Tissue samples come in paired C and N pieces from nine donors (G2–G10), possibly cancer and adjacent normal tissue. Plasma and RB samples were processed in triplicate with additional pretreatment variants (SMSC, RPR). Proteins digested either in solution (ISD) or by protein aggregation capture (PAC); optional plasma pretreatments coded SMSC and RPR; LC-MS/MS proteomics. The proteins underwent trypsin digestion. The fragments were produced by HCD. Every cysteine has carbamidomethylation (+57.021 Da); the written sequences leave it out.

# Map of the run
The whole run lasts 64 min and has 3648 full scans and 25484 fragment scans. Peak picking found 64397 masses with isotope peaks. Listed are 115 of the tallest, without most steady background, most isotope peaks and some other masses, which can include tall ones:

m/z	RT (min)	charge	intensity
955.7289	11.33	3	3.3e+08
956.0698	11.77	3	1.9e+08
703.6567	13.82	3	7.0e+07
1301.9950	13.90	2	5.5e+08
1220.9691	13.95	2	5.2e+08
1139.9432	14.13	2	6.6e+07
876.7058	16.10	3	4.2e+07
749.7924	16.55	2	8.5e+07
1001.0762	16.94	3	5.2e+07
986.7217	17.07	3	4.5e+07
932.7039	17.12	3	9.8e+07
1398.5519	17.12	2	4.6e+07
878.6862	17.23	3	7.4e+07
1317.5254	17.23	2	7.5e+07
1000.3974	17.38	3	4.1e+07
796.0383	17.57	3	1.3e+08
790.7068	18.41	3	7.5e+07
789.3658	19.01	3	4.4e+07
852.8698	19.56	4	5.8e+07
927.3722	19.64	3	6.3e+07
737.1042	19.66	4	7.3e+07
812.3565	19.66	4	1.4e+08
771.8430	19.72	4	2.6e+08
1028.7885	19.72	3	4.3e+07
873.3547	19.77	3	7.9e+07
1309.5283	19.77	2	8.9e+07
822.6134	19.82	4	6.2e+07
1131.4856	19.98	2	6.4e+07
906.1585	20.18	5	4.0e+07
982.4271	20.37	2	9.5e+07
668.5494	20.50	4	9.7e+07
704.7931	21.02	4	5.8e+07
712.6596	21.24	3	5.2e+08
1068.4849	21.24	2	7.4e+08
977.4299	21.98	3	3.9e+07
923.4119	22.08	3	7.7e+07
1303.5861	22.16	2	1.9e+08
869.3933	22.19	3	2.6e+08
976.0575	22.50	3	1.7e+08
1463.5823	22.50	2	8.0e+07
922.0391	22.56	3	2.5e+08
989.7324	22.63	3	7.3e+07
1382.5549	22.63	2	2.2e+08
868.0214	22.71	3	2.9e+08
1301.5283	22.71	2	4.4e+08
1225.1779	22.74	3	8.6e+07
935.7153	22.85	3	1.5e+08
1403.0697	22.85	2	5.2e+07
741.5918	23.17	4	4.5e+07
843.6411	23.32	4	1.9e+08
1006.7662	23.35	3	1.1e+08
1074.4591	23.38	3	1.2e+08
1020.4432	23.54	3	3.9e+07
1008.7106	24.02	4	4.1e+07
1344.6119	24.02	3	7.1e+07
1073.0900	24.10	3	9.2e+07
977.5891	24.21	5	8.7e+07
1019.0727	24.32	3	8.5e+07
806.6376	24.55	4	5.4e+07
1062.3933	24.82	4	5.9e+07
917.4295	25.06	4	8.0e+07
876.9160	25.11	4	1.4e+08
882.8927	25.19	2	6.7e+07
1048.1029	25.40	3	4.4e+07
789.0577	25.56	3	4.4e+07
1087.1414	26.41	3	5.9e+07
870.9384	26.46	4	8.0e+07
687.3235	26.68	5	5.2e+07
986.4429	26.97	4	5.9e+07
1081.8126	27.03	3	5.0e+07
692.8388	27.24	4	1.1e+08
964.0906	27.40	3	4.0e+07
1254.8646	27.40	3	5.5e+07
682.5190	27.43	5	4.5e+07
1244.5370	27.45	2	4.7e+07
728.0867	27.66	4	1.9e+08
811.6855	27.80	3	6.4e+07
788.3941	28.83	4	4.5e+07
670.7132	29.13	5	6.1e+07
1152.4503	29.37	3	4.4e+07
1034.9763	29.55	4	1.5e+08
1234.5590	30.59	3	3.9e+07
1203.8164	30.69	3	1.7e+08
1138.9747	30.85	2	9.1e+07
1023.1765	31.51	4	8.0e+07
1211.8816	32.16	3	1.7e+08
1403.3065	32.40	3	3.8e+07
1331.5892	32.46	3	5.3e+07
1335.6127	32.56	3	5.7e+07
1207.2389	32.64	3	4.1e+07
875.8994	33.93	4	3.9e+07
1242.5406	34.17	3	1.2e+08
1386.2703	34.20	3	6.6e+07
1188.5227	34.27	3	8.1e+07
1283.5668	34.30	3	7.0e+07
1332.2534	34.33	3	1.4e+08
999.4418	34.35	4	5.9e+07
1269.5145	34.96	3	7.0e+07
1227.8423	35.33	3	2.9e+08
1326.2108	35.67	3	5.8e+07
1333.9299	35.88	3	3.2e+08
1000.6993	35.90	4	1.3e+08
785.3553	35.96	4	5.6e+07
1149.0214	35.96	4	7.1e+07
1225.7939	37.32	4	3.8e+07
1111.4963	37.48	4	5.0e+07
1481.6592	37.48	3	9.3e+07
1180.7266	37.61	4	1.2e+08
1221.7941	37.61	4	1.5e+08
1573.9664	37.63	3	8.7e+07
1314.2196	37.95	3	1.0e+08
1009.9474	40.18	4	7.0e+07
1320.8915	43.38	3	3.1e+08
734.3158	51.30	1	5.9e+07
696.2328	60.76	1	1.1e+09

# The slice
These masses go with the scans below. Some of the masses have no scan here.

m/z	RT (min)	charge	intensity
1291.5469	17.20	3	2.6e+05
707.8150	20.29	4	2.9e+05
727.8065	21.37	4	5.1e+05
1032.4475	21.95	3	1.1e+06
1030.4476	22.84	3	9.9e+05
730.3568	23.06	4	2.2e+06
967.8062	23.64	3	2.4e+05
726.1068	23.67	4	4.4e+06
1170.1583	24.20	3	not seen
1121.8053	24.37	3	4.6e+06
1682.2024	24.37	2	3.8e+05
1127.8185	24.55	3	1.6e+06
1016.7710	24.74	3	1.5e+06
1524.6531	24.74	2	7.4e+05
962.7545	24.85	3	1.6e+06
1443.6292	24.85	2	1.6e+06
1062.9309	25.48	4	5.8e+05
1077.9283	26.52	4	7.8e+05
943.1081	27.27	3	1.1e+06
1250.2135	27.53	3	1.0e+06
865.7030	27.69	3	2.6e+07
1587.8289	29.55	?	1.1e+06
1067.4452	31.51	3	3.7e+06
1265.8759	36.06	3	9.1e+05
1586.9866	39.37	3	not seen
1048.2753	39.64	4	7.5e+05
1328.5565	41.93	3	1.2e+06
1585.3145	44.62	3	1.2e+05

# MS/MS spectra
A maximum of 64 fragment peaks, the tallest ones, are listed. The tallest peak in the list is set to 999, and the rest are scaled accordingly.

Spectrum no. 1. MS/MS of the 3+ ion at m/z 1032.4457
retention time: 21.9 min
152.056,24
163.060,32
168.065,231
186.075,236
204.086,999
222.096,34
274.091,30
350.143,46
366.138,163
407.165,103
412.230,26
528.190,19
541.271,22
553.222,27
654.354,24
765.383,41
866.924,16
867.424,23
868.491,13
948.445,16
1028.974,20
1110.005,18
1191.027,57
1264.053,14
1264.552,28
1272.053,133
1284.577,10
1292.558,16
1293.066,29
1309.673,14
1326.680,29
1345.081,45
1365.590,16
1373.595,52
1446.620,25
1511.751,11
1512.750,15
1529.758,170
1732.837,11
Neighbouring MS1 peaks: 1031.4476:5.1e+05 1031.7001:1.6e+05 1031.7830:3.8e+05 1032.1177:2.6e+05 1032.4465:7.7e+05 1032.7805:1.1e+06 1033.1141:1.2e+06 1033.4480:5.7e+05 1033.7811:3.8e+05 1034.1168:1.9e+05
Annotation:
168.07 HexNAc-2H2O
186.08 HexNAc-H2O
204.09 HexNAc
366.14 HexHexNAc
412.23 y3
528.19 Hex2HexNAc
541.27 y4
654.35 y5
765.38 Y1^2
866.92 Y2^2
867.42 Y2^2+i
868.49 y7
1028.97 Y4^2
1110.01 Y5^2
1326.68 Y0
1529.76 Y1
1732.84 Y2
Best hit: CANITIIEHQK plus an N-glycan near 1769 Da; its composition is open
Probability correct: 90%

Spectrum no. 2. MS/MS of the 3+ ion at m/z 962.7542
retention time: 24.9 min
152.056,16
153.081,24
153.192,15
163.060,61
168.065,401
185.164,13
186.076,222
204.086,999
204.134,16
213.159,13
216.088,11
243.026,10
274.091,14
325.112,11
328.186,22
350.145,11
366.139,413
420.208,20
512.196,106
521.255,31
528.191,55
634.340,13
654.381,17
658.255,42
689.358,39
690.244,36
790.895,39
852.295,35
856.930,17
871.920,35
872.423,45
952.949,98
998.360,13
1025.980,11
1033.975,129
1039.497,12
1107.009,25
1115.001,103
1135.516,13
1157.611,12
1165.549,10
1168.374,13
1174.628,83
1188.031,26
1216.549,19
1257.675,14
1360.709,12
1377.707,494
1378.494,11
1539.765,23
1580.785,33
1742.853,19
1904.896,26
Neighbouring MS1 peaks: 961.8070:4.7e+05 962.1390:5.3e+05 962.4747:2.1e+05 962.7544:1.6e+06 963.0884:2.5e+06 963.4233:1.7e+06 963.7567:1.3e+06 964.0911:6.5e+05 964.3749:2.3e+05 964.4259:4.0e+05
Annotation:
168.07 HexNAc-2H2O
185.16 a2
186.08 HexNAc-H2O
204.09 HexNAc
204.13 y2
213.16 b2
328.19 b3
366.14 HexHexNAc
420.21 y4
512.20 HexHexNAcFuc
521.26 y5
528.19 Hex2HexNAc
634.34 y6
654.38 b6
689.36 Y1^2
790.90 Y2^2
871.92 Y3^2
872.42 Y3^2+i
952.95 Y4^2
1033.98 Y5^2
1174.63 Y0
1377.71 Y1
1580.79 Y2
1742.85 Y3
1904.90 Y4
Best hit: IVDVNLTSEGK carrying about 1712 Da of N-glycan of unsettled composition
Probability correct: 90%

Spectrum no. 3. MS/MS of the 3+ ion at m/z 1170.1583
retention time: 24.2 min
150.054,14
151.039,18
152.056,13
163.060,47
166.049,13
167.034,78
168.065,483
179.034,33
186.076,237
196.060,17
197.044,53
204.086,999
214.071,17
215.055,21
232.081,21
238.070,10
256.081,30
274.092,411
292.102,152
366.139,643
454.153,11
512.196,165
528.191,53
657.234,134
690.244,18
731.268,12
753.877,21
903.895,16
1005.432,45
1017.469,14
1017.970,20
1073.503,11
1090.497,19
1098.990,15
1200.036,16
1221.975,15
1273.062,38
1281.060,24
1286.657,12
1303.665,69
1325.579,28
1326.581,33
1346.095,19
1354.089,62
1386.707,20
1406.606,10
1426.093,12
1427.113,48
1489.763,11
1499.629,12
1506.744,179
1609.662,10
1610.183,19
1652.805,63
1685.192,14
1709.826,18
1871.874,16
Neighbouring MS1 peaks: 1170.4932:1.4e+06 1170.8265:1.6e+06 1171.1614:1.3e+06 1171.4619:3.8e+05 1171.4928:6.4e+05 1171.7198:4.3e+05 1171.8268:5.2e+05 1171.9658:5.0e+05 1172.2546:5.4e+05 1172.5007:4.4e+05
Annotation: -
Best hit: none found

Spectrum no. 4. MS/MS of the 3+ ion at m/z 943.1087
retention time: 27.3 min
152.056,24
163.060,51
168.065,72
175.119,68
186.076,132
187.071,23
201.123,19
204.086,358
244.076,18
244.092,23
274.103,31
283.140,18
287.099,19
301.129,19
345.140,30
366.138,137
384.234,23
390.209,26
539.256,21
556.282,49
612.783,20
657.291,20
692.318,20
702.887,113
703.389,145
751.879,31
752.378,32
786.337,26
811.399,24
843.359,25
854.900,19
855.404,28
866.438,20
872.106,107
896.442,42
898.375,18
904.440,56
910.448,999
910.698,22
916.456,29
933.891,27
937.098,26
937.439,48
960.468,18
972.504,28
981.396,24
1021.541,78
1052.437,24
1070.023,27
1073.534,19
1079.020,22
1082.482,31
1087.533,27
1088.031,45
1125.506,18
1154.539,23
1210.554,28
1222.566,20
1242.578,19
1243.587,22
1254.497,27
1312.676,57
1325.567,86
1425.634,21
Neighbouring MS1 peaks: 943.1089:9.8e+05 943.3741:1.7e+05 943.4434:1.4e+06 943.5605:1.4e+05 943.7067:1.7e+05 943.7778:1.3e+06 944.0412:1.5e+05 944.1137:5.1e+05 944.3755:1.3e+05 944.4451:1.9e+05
Annotation:
175.12 y1
187.07 internal EG
244.09 internal AGD
287.10 b4
384.23 internal GLGR
390.21 y3
556.28 y5-H3PO4
657.29 b7
702.89 y14-H3PO4^2
703.39 y14-H3PO4^2+i
751.88 y14^2
752.38 y14^2+i
786.34 b8
811.40 y8-H3PO4
843.36 b9
854.90 b19^2
855.40 b19^2+i
910.45 p-H3PO4^3
937.10 p-H2O^3
937.44 p-NH3^3
972.50 y21-H3PO4^2
1021.54 y10-H3PO4
1079.02 b24-NH3^2
1082.48 b12
1087.53 b24^2
1088.03 b24^2+i
1210.55 b14
1325.57 b15
Best hit: DGGGVRDEGPAAAGDGLGRPLGPTPS(ph)QSR
Probability correct: 75%
Other contenders: DGGGVRDEGPAAAGDGLGRPLGPTPSQS(ph)R (prob. 10%); DGGGVRDEGPAAAGDGLGRPLGPT(ph)PSQSR (prob. 5%)
These differ only in where the modification sits.

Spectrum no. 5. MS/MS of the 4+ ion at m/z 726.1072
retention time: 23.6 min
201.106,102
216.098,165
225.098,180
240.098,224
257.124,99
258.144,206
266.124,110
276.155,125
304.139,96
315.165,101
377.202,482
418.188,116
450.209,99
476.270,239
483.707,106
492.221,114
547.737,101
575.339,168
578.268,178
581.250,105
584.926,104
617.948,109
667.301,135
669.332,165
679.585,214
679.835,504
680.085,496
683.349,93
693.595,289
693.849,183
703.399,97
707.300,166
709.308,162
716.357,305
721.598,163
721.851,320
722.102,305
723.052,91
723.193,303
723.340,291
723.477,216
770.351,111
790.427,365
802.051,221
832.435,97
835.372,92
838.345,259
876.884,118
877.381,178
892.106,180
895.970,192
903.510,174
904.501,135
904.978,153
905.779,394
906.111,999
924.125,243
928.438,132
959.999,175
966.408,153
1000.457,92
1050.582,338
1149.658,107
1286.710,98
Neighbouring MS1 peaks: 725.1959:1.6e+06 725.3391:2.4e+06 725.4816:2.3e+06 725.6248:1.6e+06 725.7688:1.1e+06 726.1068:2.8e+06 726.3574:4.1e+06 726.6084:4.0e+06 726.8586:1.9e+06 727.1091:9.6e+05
Annotation:
201.11 a2
257.12 internal QGA
258.14 y2-H2O
276.16 y2
315.17 internal SQV
377.20 y3
450.21 internal PSHQ
476.27 y4
483.71 b9^2
547.74 b10^2
575.34 y5
578.27 internal PSHQGA
581.25 b5
584.93 b15^3
617.95 b16^3
703.40 y6
709.31 b7
721.60 p-H2O^4
721.85 p-NH3^4
722.10 p-NH3^4+i
790.43 y7
838.35 b8
876.88 b15^2
877.38 b15^2+i
895.97 y15-NH3^2
903.51 y8
924.13 y24^3
960.00 y16-NH3^2
966.41 b9
1050.58 y9
1149.66 y10
1286.71 y11
Best hit: MPSHQGAEQQQQQHHVFISQVVTEK
Probability correct: 99%

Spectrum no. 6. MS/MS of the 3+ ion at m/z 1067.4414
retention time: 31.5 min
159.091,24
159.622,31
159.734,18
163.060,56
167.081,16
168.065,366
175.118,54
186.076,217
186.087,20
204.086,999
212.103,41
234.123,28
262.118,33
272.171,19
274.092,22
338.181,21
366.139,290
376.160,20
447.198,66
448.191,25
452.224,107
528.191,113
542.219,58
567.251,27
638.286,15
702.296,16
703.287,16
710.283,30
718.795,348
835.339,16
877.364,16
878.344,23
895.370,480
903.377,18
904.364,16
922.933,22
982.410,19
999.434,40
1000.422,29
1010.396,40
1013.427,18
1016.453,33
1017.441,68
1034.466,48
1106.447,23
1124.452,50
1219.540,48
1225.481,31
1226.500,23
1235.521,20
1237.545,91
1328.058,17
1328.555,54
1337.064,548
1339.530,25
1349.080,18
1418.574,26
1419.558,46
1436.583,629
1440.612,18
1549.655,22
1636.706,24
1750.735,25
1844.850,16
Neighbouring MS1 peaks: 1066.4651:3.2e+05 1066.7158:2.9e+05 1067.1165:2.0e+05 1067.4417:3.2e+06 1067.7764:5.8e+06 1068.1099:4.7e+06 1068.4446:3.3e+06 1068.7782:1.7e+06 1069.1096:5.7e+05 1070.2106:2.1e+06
Annotation:
159.09 W immonium
168.07 HexNAc-2H2O
175.12 y1
186.08 HexNAc-H2O
186.09 internal NA
204.09 HexNAc
212.10 internal PN
234.12 a2
262.12 b2
338.18 y2
366.14 HexHexNAc
376.16 b3
447.20 b4
448.19 y7^2
452.22 y3
528.19 Hex2HexNAc
542.22 internal PNTND
567.25 y4
638.29 y5
702.30 b6-H2O
703.29 b6-NH3
710.28 y12-NH3^2
718.80 y12^2
877.36 y7-H2O
878.34 y7-NH3
895.37 y7
903.38 b8-H2O
904.36 b8-NH3
1010.40 y8
1013.43 Y3^3
1016.45 b9-H2O
1017.44 b9-NH3
1034.47 b9
1225.48 y10
1235.52 Y0^2
1337.06 Y1^2
1339.53 y11
1418.57 y12-H2O
1419.56 y12-NH3
1436.58 y12
1549.66 y13
1636.71 y14
1750.74 y15
Best hit: NFN(HexNAc2Hex2)ASWNSIPNTNDPCADNYR
Probability correct: 90%

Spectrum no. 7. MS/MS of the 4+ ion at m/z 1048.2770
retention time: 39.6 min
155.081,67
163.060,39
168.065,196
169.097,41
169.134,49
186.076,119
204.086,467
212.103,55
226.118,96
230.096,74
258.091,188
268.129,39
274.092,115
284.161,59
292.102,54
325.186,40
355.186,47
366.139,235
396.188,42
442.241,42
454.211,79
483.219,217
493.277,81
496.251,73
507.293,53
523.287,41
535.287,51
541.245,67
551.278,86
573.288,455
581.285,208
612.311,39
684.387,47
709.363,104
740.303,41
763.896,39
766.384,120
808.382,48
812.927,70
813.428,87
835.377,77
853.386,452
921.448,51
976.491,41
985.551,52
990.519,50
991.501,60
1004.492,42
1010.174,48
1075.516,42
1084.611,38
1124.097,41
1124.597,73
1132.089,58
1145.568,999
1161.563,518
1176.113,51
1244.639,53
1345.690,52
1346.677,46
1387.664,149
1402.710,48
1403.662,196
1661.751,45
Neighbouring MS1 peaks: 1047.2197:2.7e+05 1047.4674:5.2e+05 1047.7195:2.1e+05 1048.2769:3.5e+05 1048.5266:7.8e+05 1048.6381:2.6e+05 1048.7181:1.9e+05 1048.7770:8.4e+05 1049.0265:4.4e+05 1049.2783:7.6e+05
Annotation: -
Best hit: unknown

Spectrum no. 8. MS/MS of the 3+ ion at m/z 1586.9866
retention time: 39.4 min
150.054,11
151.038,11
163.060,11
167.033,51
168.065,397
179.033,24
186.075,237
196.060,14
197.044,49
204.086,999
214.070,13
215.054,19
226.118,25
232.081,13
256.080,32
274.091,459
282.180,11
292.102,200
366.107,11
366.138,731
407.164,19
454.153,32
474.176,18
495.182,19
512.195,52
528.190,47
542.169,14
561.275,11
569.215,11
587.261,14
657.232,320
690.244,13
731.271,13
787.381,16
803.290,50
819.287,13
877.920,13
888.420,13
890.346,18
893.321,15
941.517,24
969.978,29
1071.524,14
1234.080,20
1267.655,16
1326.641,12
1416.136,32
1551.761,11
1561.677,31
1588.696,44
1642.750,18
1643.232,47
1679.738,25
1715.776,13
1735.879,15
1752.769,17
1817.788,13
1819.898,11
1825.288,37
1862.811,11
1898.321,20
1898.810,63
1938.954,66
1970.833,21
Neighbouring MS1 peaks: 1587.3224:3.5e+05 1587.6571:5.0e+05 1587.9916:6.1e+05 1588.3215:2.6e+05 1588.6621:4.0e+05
Annotation:
168.07 HexNAc-2H2O
186.08 HexNAc-H2O
204.09 HexNAc
226.12 internal PQ
274.09 NeuAc-H2O
282.18 b3
292.10 NeuAc
366.14 HexHexNAc
474.18 y4
528.19 Hex2HexNAc
587.26 y5
657.23 HexHexNAcNeuAc
787.38 y7
888.42 y8
969.98 Y1^2
1071.52 Y2^2
1326.64 y12
1551.76 y14
1735.88 Y0
1938.95 Y1
Best hit: ALPQPQNVTSLLGCTH, glycosylated (about 3023 Da of glycan, composition uncertain)
Probability correct: 90%

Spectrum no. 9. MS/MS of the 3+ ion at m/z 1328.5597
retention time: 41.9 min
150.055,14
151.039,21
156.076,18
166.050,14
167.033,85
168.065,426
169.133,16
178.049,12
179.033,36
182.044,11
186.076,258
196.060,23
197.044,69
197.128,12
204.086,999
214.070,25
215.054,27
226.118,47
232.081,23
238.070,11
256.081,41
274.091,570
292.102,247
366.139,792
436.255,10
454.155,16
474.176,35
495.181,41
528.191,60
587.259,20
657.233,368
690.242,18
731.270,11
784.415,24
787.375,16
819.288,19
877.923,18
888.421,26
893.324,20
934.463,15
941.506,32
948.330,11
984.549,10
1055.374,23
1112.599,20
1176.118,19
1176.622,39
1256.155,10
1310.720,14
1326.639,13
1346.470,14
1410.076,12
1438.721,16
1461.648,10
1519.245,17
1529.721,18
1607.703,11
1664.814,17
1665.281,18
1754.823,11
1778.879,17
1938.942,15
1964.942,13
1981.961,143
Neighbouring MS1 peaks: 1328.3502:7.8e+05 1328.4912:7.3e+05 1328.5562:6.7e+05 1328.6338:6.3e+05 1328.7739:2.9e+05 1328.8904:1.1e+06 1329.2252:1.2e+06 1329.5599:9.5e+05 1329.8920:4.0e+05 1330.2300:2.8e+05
Annotation: -
Best hit: unknown

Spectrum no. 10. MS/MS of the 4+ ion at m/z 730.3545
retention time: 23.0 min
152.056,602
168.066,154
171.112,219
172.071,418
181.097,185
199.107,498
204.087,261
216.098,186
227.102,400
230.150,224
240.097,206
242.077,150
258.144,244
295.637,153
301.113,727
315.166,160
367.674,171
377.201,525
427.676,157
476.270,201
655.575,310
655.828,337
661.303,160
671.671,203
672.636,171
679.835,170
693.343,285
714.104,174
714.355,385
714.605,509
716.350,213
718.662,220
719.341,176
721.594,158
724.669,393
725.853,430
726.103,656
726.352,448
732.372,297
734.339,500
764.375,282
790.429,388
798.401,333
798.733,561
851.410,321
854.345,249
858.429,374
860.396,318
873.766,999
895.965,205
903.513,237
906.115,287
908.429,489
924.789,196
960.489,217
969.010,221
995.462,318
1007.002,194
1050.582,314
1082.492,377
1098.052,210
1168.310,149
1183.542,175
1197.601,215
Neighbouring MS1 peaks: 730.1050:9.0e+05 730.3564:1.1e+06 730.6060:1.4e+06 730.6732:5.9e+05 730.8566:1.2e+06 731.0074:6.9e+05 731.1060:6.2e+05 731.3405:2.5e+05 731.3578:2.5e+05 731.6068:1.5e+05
Annotation:
181.10 b2-CH4SO
258.14 y2-H2O
377.20 y3
427.68 b8^2
476.27 y4
661.30 b7-CH4SO
693.34 y24^4
714.10 p-CH4SO^4
714.36 p-CH4SO^4+i
714.61 p-CH4SO^4+2i
725.85 p-NH3^4
726.10 p-NH3^4+i
726.35 p-NH3^4+2i
790.43 y7
854.35 b8
895.97 y15-NH3^2
903.51 y8
1050.58 y9
Best hit: M(ox)PSHQGAEQQQQQHHVFISQVVTEK at M+1
Probability correct: 65%
Other contenders: MP(ox)SHQGAEQQ(deam)QQQHHVFISQVVTEK (prob. 5%)

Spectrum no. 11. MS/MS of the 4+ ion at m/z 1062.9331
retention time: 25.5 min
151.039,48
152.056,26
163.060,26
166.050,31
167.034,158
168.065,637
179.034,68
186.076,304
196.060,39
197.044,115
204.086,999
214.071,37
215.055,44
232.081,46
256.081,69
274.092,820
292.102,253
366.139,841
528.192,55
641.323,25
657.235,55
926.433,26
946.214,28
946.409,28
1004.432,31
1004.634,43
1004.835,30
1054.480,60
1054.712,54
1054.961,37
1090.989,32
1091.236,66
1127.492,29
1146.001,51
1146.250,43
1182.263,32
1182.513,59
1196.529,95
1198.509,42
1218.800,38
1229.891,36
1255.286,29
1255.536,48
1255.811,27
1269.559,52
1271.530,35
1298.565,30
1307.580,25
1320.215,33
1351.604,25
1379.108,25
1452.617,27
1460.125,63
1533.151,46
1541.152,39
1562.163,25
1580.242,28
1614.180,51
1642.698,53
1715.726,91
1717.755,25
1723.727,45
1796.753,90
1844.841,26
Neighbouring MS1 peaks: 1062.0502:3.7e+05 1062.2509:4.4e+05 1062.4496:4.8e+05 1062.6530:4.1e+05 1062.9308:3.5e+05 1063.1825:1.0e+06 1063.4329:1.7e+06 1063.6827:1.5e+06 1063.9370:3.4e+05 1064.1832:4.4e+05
Annotation: -
Best hit: not identified

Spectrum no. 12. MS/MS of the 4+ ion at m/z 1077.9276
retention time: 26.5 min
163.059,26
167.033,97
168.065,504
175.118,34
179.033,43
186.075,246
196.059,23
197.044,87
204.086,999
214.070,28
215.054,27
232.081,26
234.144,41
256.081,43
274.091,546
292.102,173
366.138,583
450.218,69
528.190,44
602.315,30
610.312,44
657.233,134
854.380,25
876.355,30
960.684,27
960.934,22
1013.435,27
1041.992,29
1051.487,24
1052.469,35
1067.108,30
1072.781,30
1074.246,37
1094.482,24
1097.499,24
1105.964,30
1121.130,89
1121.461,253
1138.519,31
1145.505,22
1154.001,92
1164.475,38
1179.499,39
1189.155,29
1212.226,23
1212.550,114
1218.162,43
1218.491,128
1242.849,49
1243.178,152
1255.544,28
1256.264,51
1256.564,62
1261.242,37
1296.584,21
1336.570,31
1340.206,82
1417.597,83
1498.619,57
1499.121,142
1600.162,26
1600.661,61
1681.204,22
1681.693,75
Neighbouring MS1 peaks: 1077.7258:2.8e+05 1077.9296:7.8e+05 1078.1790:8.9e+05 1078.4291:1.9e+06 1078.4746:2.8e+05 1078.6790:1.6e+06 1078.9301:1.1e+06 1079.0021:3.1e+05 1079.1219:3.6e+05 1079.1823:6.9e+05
Annotation:
168.07 HexNAc-2H2O
175.12 y1
186.08 HexNAc-H2O
204.09 HexNAc
274.09 NeuAc-H2O
292.10 NeuAc
366.14 HexHexNAc
528.19 Hex2HexNAc
610.31 y4
657.23 HexHexNAcNeuAc
854.38 y6
1052.47 Y0^2
1097.50 y8
1154.00 Y1^2
1255.54 Y2^2
1336.57 Y3^2
1417.60 Y4^2
1498.62 Y5^2
1499.12 Y5^2+i
Best hit: CGNCSLTTLKDEDFCKR carrying about 2205 Da of N-glycan of unsettled composition
Probability correct: 90%

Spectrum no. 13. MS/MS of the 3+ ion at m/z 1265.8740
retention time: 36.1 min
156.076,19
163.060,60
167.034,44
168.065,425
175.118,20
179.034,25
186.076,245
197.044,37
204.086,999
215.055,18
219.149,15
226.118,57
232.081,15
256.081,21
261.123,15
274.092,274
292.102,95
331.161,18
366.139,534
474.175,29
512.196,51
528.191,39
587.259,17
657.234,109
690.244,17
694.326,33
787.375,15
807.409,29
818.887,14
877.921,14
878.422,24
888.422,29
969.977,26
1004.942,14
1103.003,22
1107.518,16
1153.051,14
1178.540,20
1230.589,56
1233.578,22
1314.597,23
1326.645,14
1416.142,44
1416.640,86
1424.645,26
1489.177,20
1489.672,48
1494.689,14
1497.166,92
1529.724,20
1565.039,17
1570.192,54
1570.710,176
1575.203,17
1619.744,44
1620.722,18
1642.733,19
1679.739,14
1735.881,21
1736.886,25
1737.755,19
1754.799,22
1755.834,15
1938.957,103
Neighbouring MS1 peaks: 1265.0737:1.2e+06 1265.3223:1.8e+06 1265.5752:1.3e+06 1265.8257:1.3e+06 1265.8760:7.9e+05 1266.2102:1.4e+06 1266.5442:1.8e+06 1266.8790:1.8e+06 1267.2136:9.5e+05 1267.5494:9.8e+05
Annotation:
156.08 y1
168.07 HexNAc-2H2O
186.08 HexNAc-H2O
204.09 HexNAc
226.12 internal PQ
274.09 NeuAc-H2O
292.10 NeuAc
366.14 HexHexNAc
474.18 y4
512.20 HexHexNAcFuc
528.19 Hex2HexNAc
587.26 y5
657.23 HexHexNAcNeuAc
787.38 y7
888.42 y8
969.98 Y1^2
1233.58 Y4^2
1314.60 Y5^2
1326.65 y12
1735.88 Y0
1736.89 Y0+i
1938.96 Y1
Best hit: ALPQPQN(HexNAc4Hex5Fuc1NeuAc1)VTSLLGCTH
Probability correct: 90%

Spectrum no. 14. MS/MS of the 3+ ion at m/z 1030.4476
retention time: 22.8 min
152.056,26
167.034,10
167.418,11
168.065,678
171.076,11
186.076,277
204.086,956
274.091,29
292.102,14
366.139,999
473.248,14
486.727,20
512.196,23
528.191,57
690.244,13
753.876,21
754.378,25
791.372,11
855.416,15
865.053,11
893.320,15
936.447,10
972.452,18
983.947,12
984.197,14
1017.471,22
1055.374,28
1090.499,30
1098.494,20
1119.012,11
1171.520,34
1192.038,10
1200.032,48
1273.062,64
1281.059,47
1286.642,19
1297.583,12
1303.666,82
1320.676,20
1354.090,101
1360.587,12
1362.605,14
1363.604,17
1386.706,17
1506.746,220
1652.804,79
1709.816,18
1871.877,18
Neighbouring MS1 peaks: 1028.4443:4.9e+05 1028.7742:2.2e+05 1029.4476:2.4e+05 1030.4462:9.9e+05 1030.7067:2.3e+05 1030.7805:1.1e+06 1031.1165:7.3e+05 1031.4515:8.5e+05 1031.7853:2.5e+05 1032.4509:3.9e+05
Annotation: -
Best hit: no reliable match

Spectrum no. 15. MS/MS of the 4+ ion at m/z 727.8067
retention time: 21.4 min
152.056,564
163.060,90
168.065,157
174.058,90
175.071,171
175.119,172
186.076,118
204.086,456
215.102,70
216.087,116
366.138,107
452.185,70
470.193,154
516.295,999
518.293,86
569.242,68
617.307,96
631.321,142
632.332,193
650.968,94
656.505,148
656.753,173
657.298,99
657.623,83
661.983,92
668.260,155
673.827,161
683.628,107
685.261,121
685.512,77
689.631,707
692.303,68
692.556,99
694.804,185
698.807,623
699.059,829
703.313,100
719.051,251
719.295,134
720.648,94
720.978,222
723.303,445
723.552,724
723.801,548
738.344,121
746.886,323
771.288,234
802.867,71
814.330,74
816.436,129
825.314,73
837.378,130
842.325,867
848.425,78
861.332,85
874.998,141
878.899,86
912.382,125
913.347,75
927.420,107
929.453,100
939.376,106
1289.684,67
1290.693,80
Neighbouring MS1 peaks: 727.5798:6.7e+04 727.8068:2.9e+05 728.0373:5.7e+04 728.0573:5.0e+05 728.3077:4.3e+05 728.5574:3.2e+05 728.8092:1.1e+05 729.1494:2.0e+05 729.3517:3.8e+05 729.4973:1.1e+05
Annotation:
175.07 b2
175.12 y1
452.19 internal NHEA
470.19 b9^2
516.30 y4
569.24 b11^2
631.32 y5
673.83 y12^2
689.63 y18^3
703.31 p-H3PO4^4
723.30 p-H2O^4
723.55 p-NH3^4
723.80 p-NH3^4+i
738.34 y13^2
771.29 b7
802.87 y14^2
814.33 a8
816.44 y7
837.38 y15-H3PO4^2
842.33 b8
939.38 b9
Best hit: SSTDNHEAPPTS(ph)EENSSNQGKDPMIR
Probability correct: 85%

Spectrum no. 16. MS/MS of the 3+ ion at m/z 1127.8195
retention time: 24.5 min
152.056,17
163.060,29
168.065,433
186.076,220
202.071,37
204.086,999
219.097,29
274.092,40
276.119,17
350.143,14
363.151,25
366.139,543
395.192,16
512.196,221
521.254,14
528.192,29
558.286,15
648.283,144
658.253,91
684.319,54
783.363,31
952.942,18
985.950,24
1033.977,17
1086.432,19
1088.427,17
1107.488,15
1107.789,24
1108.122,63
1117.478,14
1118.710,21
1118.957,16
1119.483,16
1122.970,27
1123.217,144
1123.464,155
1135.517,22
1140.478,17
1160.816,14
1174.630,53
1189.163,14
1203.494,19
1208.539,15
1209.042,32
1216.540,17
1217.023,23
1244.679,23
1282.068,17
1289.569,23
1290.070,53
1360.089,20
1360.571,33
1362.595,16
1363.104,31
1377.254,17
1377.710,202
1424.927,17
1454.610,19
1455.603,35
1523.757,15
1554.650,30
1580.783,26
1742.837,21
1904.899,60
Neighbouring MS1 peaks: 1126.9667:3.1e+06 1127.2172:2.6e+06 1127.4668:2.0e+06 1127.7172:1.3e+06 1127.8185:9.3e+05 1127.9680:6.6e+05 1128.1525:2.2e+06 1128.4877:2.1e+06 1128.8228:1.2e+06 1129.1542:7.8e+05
Annotation: -
Best hit: unassigned

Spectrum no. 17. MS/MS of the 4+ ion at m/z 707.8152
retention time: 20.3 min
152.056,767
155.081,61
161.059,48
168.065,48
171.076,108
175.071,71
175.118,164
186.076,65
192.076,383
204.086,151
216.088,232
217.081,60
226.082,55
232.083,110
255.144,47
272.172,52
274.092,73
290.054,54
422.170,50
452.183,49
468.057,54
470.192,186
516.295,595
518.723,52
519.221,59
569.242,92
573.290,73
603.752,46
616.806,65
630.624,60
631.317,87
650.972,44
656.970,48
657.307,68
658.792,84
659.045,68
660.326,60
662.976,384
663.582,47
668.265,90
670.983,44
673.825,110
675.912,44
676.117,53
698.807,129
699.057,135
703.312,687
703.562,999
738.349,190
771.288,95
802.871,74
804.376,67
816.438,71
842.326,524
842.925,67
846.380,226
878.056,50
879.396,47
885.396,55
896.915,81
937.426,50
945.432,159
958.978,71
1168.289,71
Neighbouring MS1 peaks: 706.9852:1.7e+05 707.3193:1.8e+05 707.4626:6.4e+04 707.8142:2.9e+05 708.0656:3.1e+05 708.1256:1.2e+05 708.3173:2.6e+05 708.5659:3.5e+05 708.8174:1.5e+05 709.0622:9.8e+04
Compared with scan 15, this peptide measures about 79.97 Da lighter. The peaks in common include scan 15's b11^2, y1, y4, y5, y7, y12^2, y13^2 and y14^2. Shifted by that mass, divided by the ion's charge: scan 15's y18^3 to 662.98.
Annotation:
175.07 b2
175.12 y1
217.08 internal TD
470.19 b9^2
516.30 y4
518.72 b10^2
519.22 b10^2+i
569.24 b11^2
573.29 y10^2
603.75 b12-H2O^2
616.81 y11^2
630.62 y17^3
631.32 y5
662.98 y18^3
673.83 y12^2
703.31 p-H2O^4
703.56 p-NH3^4
738.35 y13^2
771.29 b7
802.87 y14^2
816.44 y7
842.33 b8
846.38 y15^2
896.92 y16^2
945.43 y17^2
Best hit: SSTDNHEAPPTSEENSSNQGKDPMIR
Probability correct: 99%

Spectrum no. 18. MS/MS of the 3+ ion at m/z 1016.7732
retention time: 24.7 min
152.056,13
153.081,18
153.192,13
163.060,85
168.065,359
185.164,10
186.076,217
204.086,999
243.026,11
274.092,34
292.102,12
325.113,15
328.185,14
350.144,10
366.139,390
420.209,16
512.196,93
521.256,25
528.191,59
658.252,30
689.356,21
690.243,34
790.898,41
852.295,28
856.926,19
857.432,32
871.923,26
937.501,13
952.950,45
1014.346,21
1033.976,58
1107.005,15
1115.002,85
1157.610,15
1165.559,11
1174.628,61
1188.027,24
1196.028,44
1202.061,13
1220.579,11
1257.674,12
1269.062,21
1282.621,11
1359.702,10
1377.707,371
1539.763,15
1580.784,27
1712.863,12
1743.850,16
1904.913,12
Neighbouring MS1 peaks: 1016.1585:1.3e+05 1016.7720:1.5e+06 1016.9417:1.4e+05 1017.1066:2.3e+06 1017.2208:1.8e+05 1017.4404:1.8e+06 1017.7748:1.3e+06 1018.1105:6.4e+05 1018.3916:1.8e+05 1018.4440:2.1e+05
Annotation:
168.07 HexNAc-2H2O
185.16 a2
186.08 HexNAc-H2O
204.09 HexNAc
328.19 b3
366.14 HexHexNAc
420.21 y4
512.20 HexHexNAcFuc
521.26 y5
528.19 Hex2HexNAc
689.36 Y1^2
790.90 Y2^2
871.92 Y3^2
952.95 Y4^2
1033.98 Y5^2
1174.63 Y0
1377.71 Y1
1580.78 Y2
1904.91 Y4
Best hit: IVDVNLTSEGK carrying about 1874 Da of N-glycan of unsettled composition
Probability correct: 90%

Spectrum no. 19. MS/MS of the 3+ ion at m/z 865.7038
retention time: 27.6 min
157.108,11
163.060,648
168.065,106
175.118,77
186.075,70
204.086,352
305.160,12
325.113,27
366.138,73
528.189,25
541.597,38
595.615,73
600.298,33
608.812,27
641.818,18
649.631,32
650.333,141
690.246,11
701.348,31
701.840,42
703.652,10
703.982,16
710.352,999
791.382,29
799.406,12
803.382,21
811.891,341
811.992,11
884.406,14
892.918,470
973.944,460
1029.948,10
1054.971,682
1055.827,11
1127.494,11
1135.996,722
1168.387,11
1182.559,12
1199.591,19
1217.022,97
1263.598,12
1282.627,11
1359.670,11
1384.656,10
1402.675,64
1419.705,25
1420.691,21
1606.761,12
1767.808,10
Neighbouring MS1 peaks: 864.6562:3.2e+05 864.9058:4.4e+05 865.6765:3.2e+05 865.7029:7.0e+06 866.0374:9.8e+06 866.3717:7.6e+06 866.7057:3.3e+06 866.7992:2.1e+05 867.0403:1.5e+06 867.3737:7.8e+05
Annotation:
157.11 y1-H2O
168.07 HexNAc-2H2O
175.12 y1
186.08 HexNAc-H2O
204.09 HexNAc
305.16 y2-NH3
366.14 HexHexNAc
528.19 Hex2HexNAc
541.60 Y2^3
595.62 Y3^3
608.81 Y0^2
649.63 Y4^3
703.65 Y5^3
703.98 Y5^3+i
710.35 Y1^2
799.41 y7
811.89 Y2^2
892.92 Y3^2
973.94 Y4^2
1054.97 Y5^2
1419.71 Y1
Best hit: RFN(HexNAc2Hex6)GSVSFFR
Probability correct: 90%

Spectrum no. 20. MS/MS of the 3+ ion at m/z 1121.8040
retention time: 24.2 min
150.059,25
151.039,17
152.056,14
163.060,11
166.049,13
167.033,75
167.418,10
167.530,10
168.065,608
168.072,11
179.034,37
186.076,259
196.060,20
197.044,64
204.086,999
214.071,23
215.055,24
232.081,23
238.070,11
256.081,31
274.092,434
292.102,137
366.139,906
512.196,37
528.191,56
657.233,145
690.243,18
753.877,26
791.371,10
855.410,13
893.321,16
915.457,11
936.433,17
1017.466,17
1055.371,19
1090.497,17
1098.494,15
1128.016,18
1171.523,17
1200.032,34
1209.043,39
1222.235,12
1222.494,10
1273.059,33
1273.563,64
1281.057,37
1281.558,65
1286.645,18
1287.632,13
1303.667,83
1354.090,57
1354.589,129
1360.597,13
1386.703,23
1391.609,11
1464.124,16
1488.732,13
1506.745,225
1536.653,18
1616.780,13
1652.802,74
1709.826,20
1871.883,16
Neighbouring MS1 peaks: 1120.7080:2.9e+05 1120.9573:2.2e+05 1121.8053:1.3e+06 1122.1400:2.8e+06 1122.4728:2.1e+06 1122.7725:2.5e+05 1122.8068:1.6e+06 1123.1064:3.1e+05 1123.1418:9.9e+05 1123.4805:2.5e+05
Annotation:
168.07 HexNAc-2H2O
186.08 HexNAc-H2O
204.09 HexNAc
274.09 NeuAc-H2O
292.10 NeuAc
366.14 HexHexNAc
512.20 HexHexNAcFuc
528.19 Hex2HexNAc
657.23 HexHexNAcNeuAc
753.88 Y1^2
791.37 y6
855.41 Y2^2
915.46 b8
936.43 Y3^2
1017.47 Y4^2
1098.49 Y5^2
1303.67 Y0
1506.75 Y1
1652.80 Y1+Fuc
1709.83 Y2
1871.88 Y3
Best hit: LTQGICLEQN(HexNAc4Hex5Fuc1NeuAc1)K
Probability correct: 90%

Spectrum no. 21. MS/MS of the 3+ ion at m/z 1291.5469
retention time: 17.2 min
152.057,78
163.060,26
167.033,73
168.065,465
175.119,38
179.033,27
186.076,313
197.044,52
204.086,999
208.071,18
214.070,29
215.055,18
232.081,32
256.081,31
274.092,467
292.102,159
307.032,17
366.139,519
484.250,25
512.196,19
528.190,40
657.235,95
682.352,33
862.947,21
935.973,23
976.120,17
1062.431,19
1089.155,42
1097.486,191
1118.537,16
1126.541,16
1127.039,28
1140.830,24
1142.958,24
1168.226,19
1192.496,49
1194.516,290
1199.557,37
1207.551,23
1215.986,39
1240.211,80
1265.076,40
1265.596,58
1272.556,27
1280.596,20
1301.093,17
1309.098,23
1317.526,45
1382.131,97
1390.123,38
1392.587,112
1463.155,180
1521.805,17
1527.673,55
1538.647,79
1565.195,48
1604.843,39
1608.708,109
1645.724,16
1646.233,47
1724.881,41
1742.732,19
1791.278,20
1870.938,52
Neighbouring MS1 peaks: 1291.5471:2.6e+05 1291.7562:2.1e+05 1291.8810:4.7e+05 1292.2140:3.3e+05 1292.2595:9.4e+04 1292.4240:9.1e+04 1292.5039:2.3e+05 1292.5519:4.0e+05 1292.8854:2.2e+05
Annotation:
168.07 HexNAc-2H2O
175.12 y1
186.08 HexNAc-H2O
204.09 HexNAc
274.09 NeuAc-H2O
292.10 NeuAc
366.14 HexHexNAc
484.25 y4
512.20 HexHexNAcFuc
528.19 Hex2HexNAc
657.24 HexHexNAcNeuAc
682.35 y6
862.95 Y1^2
935.97 Y1+Fuc^2
1126.54 Y4^2
1127.04 Y4^2+i
1207.55 Y5^2
1265.60 y12
1521.81 Y0
1724.88 Y1
1870.94 Y1+Fuc
Best hit: KKPN(HexNAc4Hex5Fuc1NeuAc2)ATAEPTPPDR
Probability correct: 90%

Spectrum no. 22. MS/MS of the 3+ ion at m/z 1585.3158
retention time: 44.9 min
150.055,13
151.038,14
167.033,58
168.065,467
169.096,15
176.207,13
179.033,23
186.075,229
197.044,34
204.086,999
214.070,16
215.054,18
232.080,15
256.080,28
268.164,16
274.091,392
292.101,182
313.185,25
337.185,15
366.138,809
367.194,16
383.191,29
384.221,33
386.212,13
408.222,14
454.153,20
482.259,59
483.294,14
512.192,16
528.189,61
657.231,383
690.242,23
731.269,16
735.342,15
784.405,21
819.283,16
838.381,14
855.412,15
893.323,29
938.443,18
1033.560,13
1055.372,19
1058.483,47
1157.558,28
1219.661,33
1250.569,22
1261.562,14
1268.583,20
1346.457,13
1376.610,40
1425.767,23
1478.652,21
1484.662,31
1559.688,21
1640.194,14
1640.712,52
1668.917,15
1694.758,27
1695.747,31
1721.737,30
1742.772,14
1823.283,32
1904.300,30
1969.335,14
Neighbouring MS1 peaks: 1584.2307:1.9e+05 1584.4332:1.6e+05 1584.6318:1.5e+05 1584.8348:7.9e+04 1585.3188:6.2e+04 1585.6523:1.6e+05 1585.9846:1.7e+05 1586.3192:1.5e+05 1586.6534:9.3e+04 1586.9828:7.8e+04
Annotation: -
Best hit: not identified

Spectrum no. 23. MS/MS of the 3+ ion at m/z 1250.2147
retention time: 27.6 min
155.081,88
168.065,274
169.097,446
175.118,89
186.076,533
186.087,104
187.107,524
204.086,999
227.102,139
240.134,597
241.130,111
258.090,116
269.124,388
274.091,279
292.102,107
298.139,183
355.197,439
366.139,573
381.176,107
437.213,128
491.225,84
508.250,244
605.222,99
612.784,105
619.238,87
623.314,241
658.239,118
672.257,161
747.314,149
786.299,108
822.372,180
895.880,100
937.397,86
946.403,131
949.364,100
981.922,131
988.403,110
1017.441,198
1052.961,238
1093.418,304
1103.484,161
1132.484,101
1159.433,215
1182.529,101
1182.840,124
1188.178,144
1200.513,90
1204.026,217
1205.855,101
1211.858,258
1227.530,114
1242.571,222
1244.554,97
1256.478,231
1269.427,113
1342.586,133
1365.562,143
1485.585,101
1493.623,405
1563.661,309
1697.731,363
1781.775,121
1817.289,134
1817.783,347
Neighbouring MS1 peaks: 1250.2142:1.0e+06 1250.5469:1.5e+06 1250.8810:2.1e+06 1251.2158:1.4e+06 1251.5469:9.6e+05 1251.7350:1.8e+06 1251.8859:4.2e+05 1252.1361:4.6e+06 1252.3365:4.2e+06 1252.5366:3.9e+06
Annotation:
169.10 y2-H2O
186.09 b2
187.11 y2
240.13 y3-H2O
269.12 internal PGN
298.14 internal PEA
355.20 y4
437.21 internal PGNPA
508.25 internal PGNPAA
619.24 internal PSSMTD
623.31 y7
672.26 b7
747.31 b14^2
895.88 b17^2
937.40 b18-H2O^2
946.40 b18^2
981.92 b19^2
1017.44 b20^2
1052.96 b21^2
1103.48 b22^2
1204.03 b24^2
1227.53 y13-H2O
1342.59 y14
1365.56 b13
1493.62 b14
1563.66 b31^2
1697.73 b34^2
1781.78 b36^2
1817.29 b37^2
1817.78 y37^2
Best hit: NAGNAEDPHTETQQPEATAAATSNPSSMTDTPGNPAAP
Probability correct: 90%

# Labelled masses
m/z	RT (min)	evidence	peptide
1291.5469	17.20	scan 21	KKPN(HexNAc4Hex5Fuc1NeuAc2)ATAEPTPPDR
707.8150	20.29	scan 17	SSTDNHEAPPTSEENSSNQGKDPMIR
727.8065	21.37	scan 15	SSTDNHEAPPTS(ph)EENSSNQGKDPMIR
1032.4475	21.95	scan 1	CANITIIEHQK carrying about 1769 Da of N-glycan of unsettled composition
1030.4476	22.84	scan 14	unassigned
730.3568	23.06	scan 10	M(ox)PSHQGAEQQQQQHHVFISQVVTEK at M+1 (uncertain)
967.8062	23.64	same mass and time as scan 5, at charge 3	MPSHQGAEQQQQQHHVFISQVVTEK
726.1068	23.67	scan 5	MPSHQGAEQQQQQHHVFISQVVTEK
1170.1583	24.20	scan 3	unassigned
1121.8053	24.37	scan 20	LTQGICLEQN(HexNAc4Hex5Fuc1NeuAc1)K
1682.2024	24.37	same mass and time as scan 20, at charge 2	LTQGICLEQN(HexNAc4Hex5Fuc1NeuAc1)K
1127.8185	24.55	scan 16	unassigned
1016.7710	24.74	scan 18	IVDVNLTSEGK, glycosylated (about 1874 Da of glycan, composition uncertain)
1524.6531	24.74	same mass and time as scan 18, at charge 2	IVDVNLTSEGK carrying about 1874 Da of N-glycan of unsettled composition
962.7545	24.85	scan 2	IVDVNLTSEGK plus an N-glycan near 1712 Da; its composition is open
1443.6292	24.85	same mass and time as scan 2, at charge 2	IVDVNLTSEGK, glycosylated (about 1712 Da of glycan, composition uncertain)
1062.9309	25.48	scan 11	unassigned
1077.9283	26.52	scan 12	CGNCSLTTLKDEDFCKR, glycosylated (about 2205 Da of glycan, composition uncertain)
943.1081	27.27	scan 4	DGGGVRDEGPAAAGDGLGRPLGPTPS(ph)QSR (site uncertain)
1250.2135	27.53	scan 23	NAGNAEDPHTETQQPEATAAATSNPSSMTDTPGNPAAP
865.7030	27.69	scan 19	RFN(HexNAc2Hex6)GSVSFFR
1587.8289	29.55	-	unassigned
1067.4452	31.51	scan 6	NFN(HexNAc2Hex2)ASWNSIPNTNDPCADNYR
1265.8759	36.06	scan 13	ALPQPQN(HexNAc4Hex5Fuc1NeuAc1)VTSLLGCTH
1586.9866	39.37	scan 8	ALPQPQNVTSLLGCTH plus an N-glycan near 3023 Da; its composition is open
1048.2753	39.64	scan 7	unassigned
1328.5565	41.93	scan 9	unassigned
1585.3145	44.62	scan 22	unassigned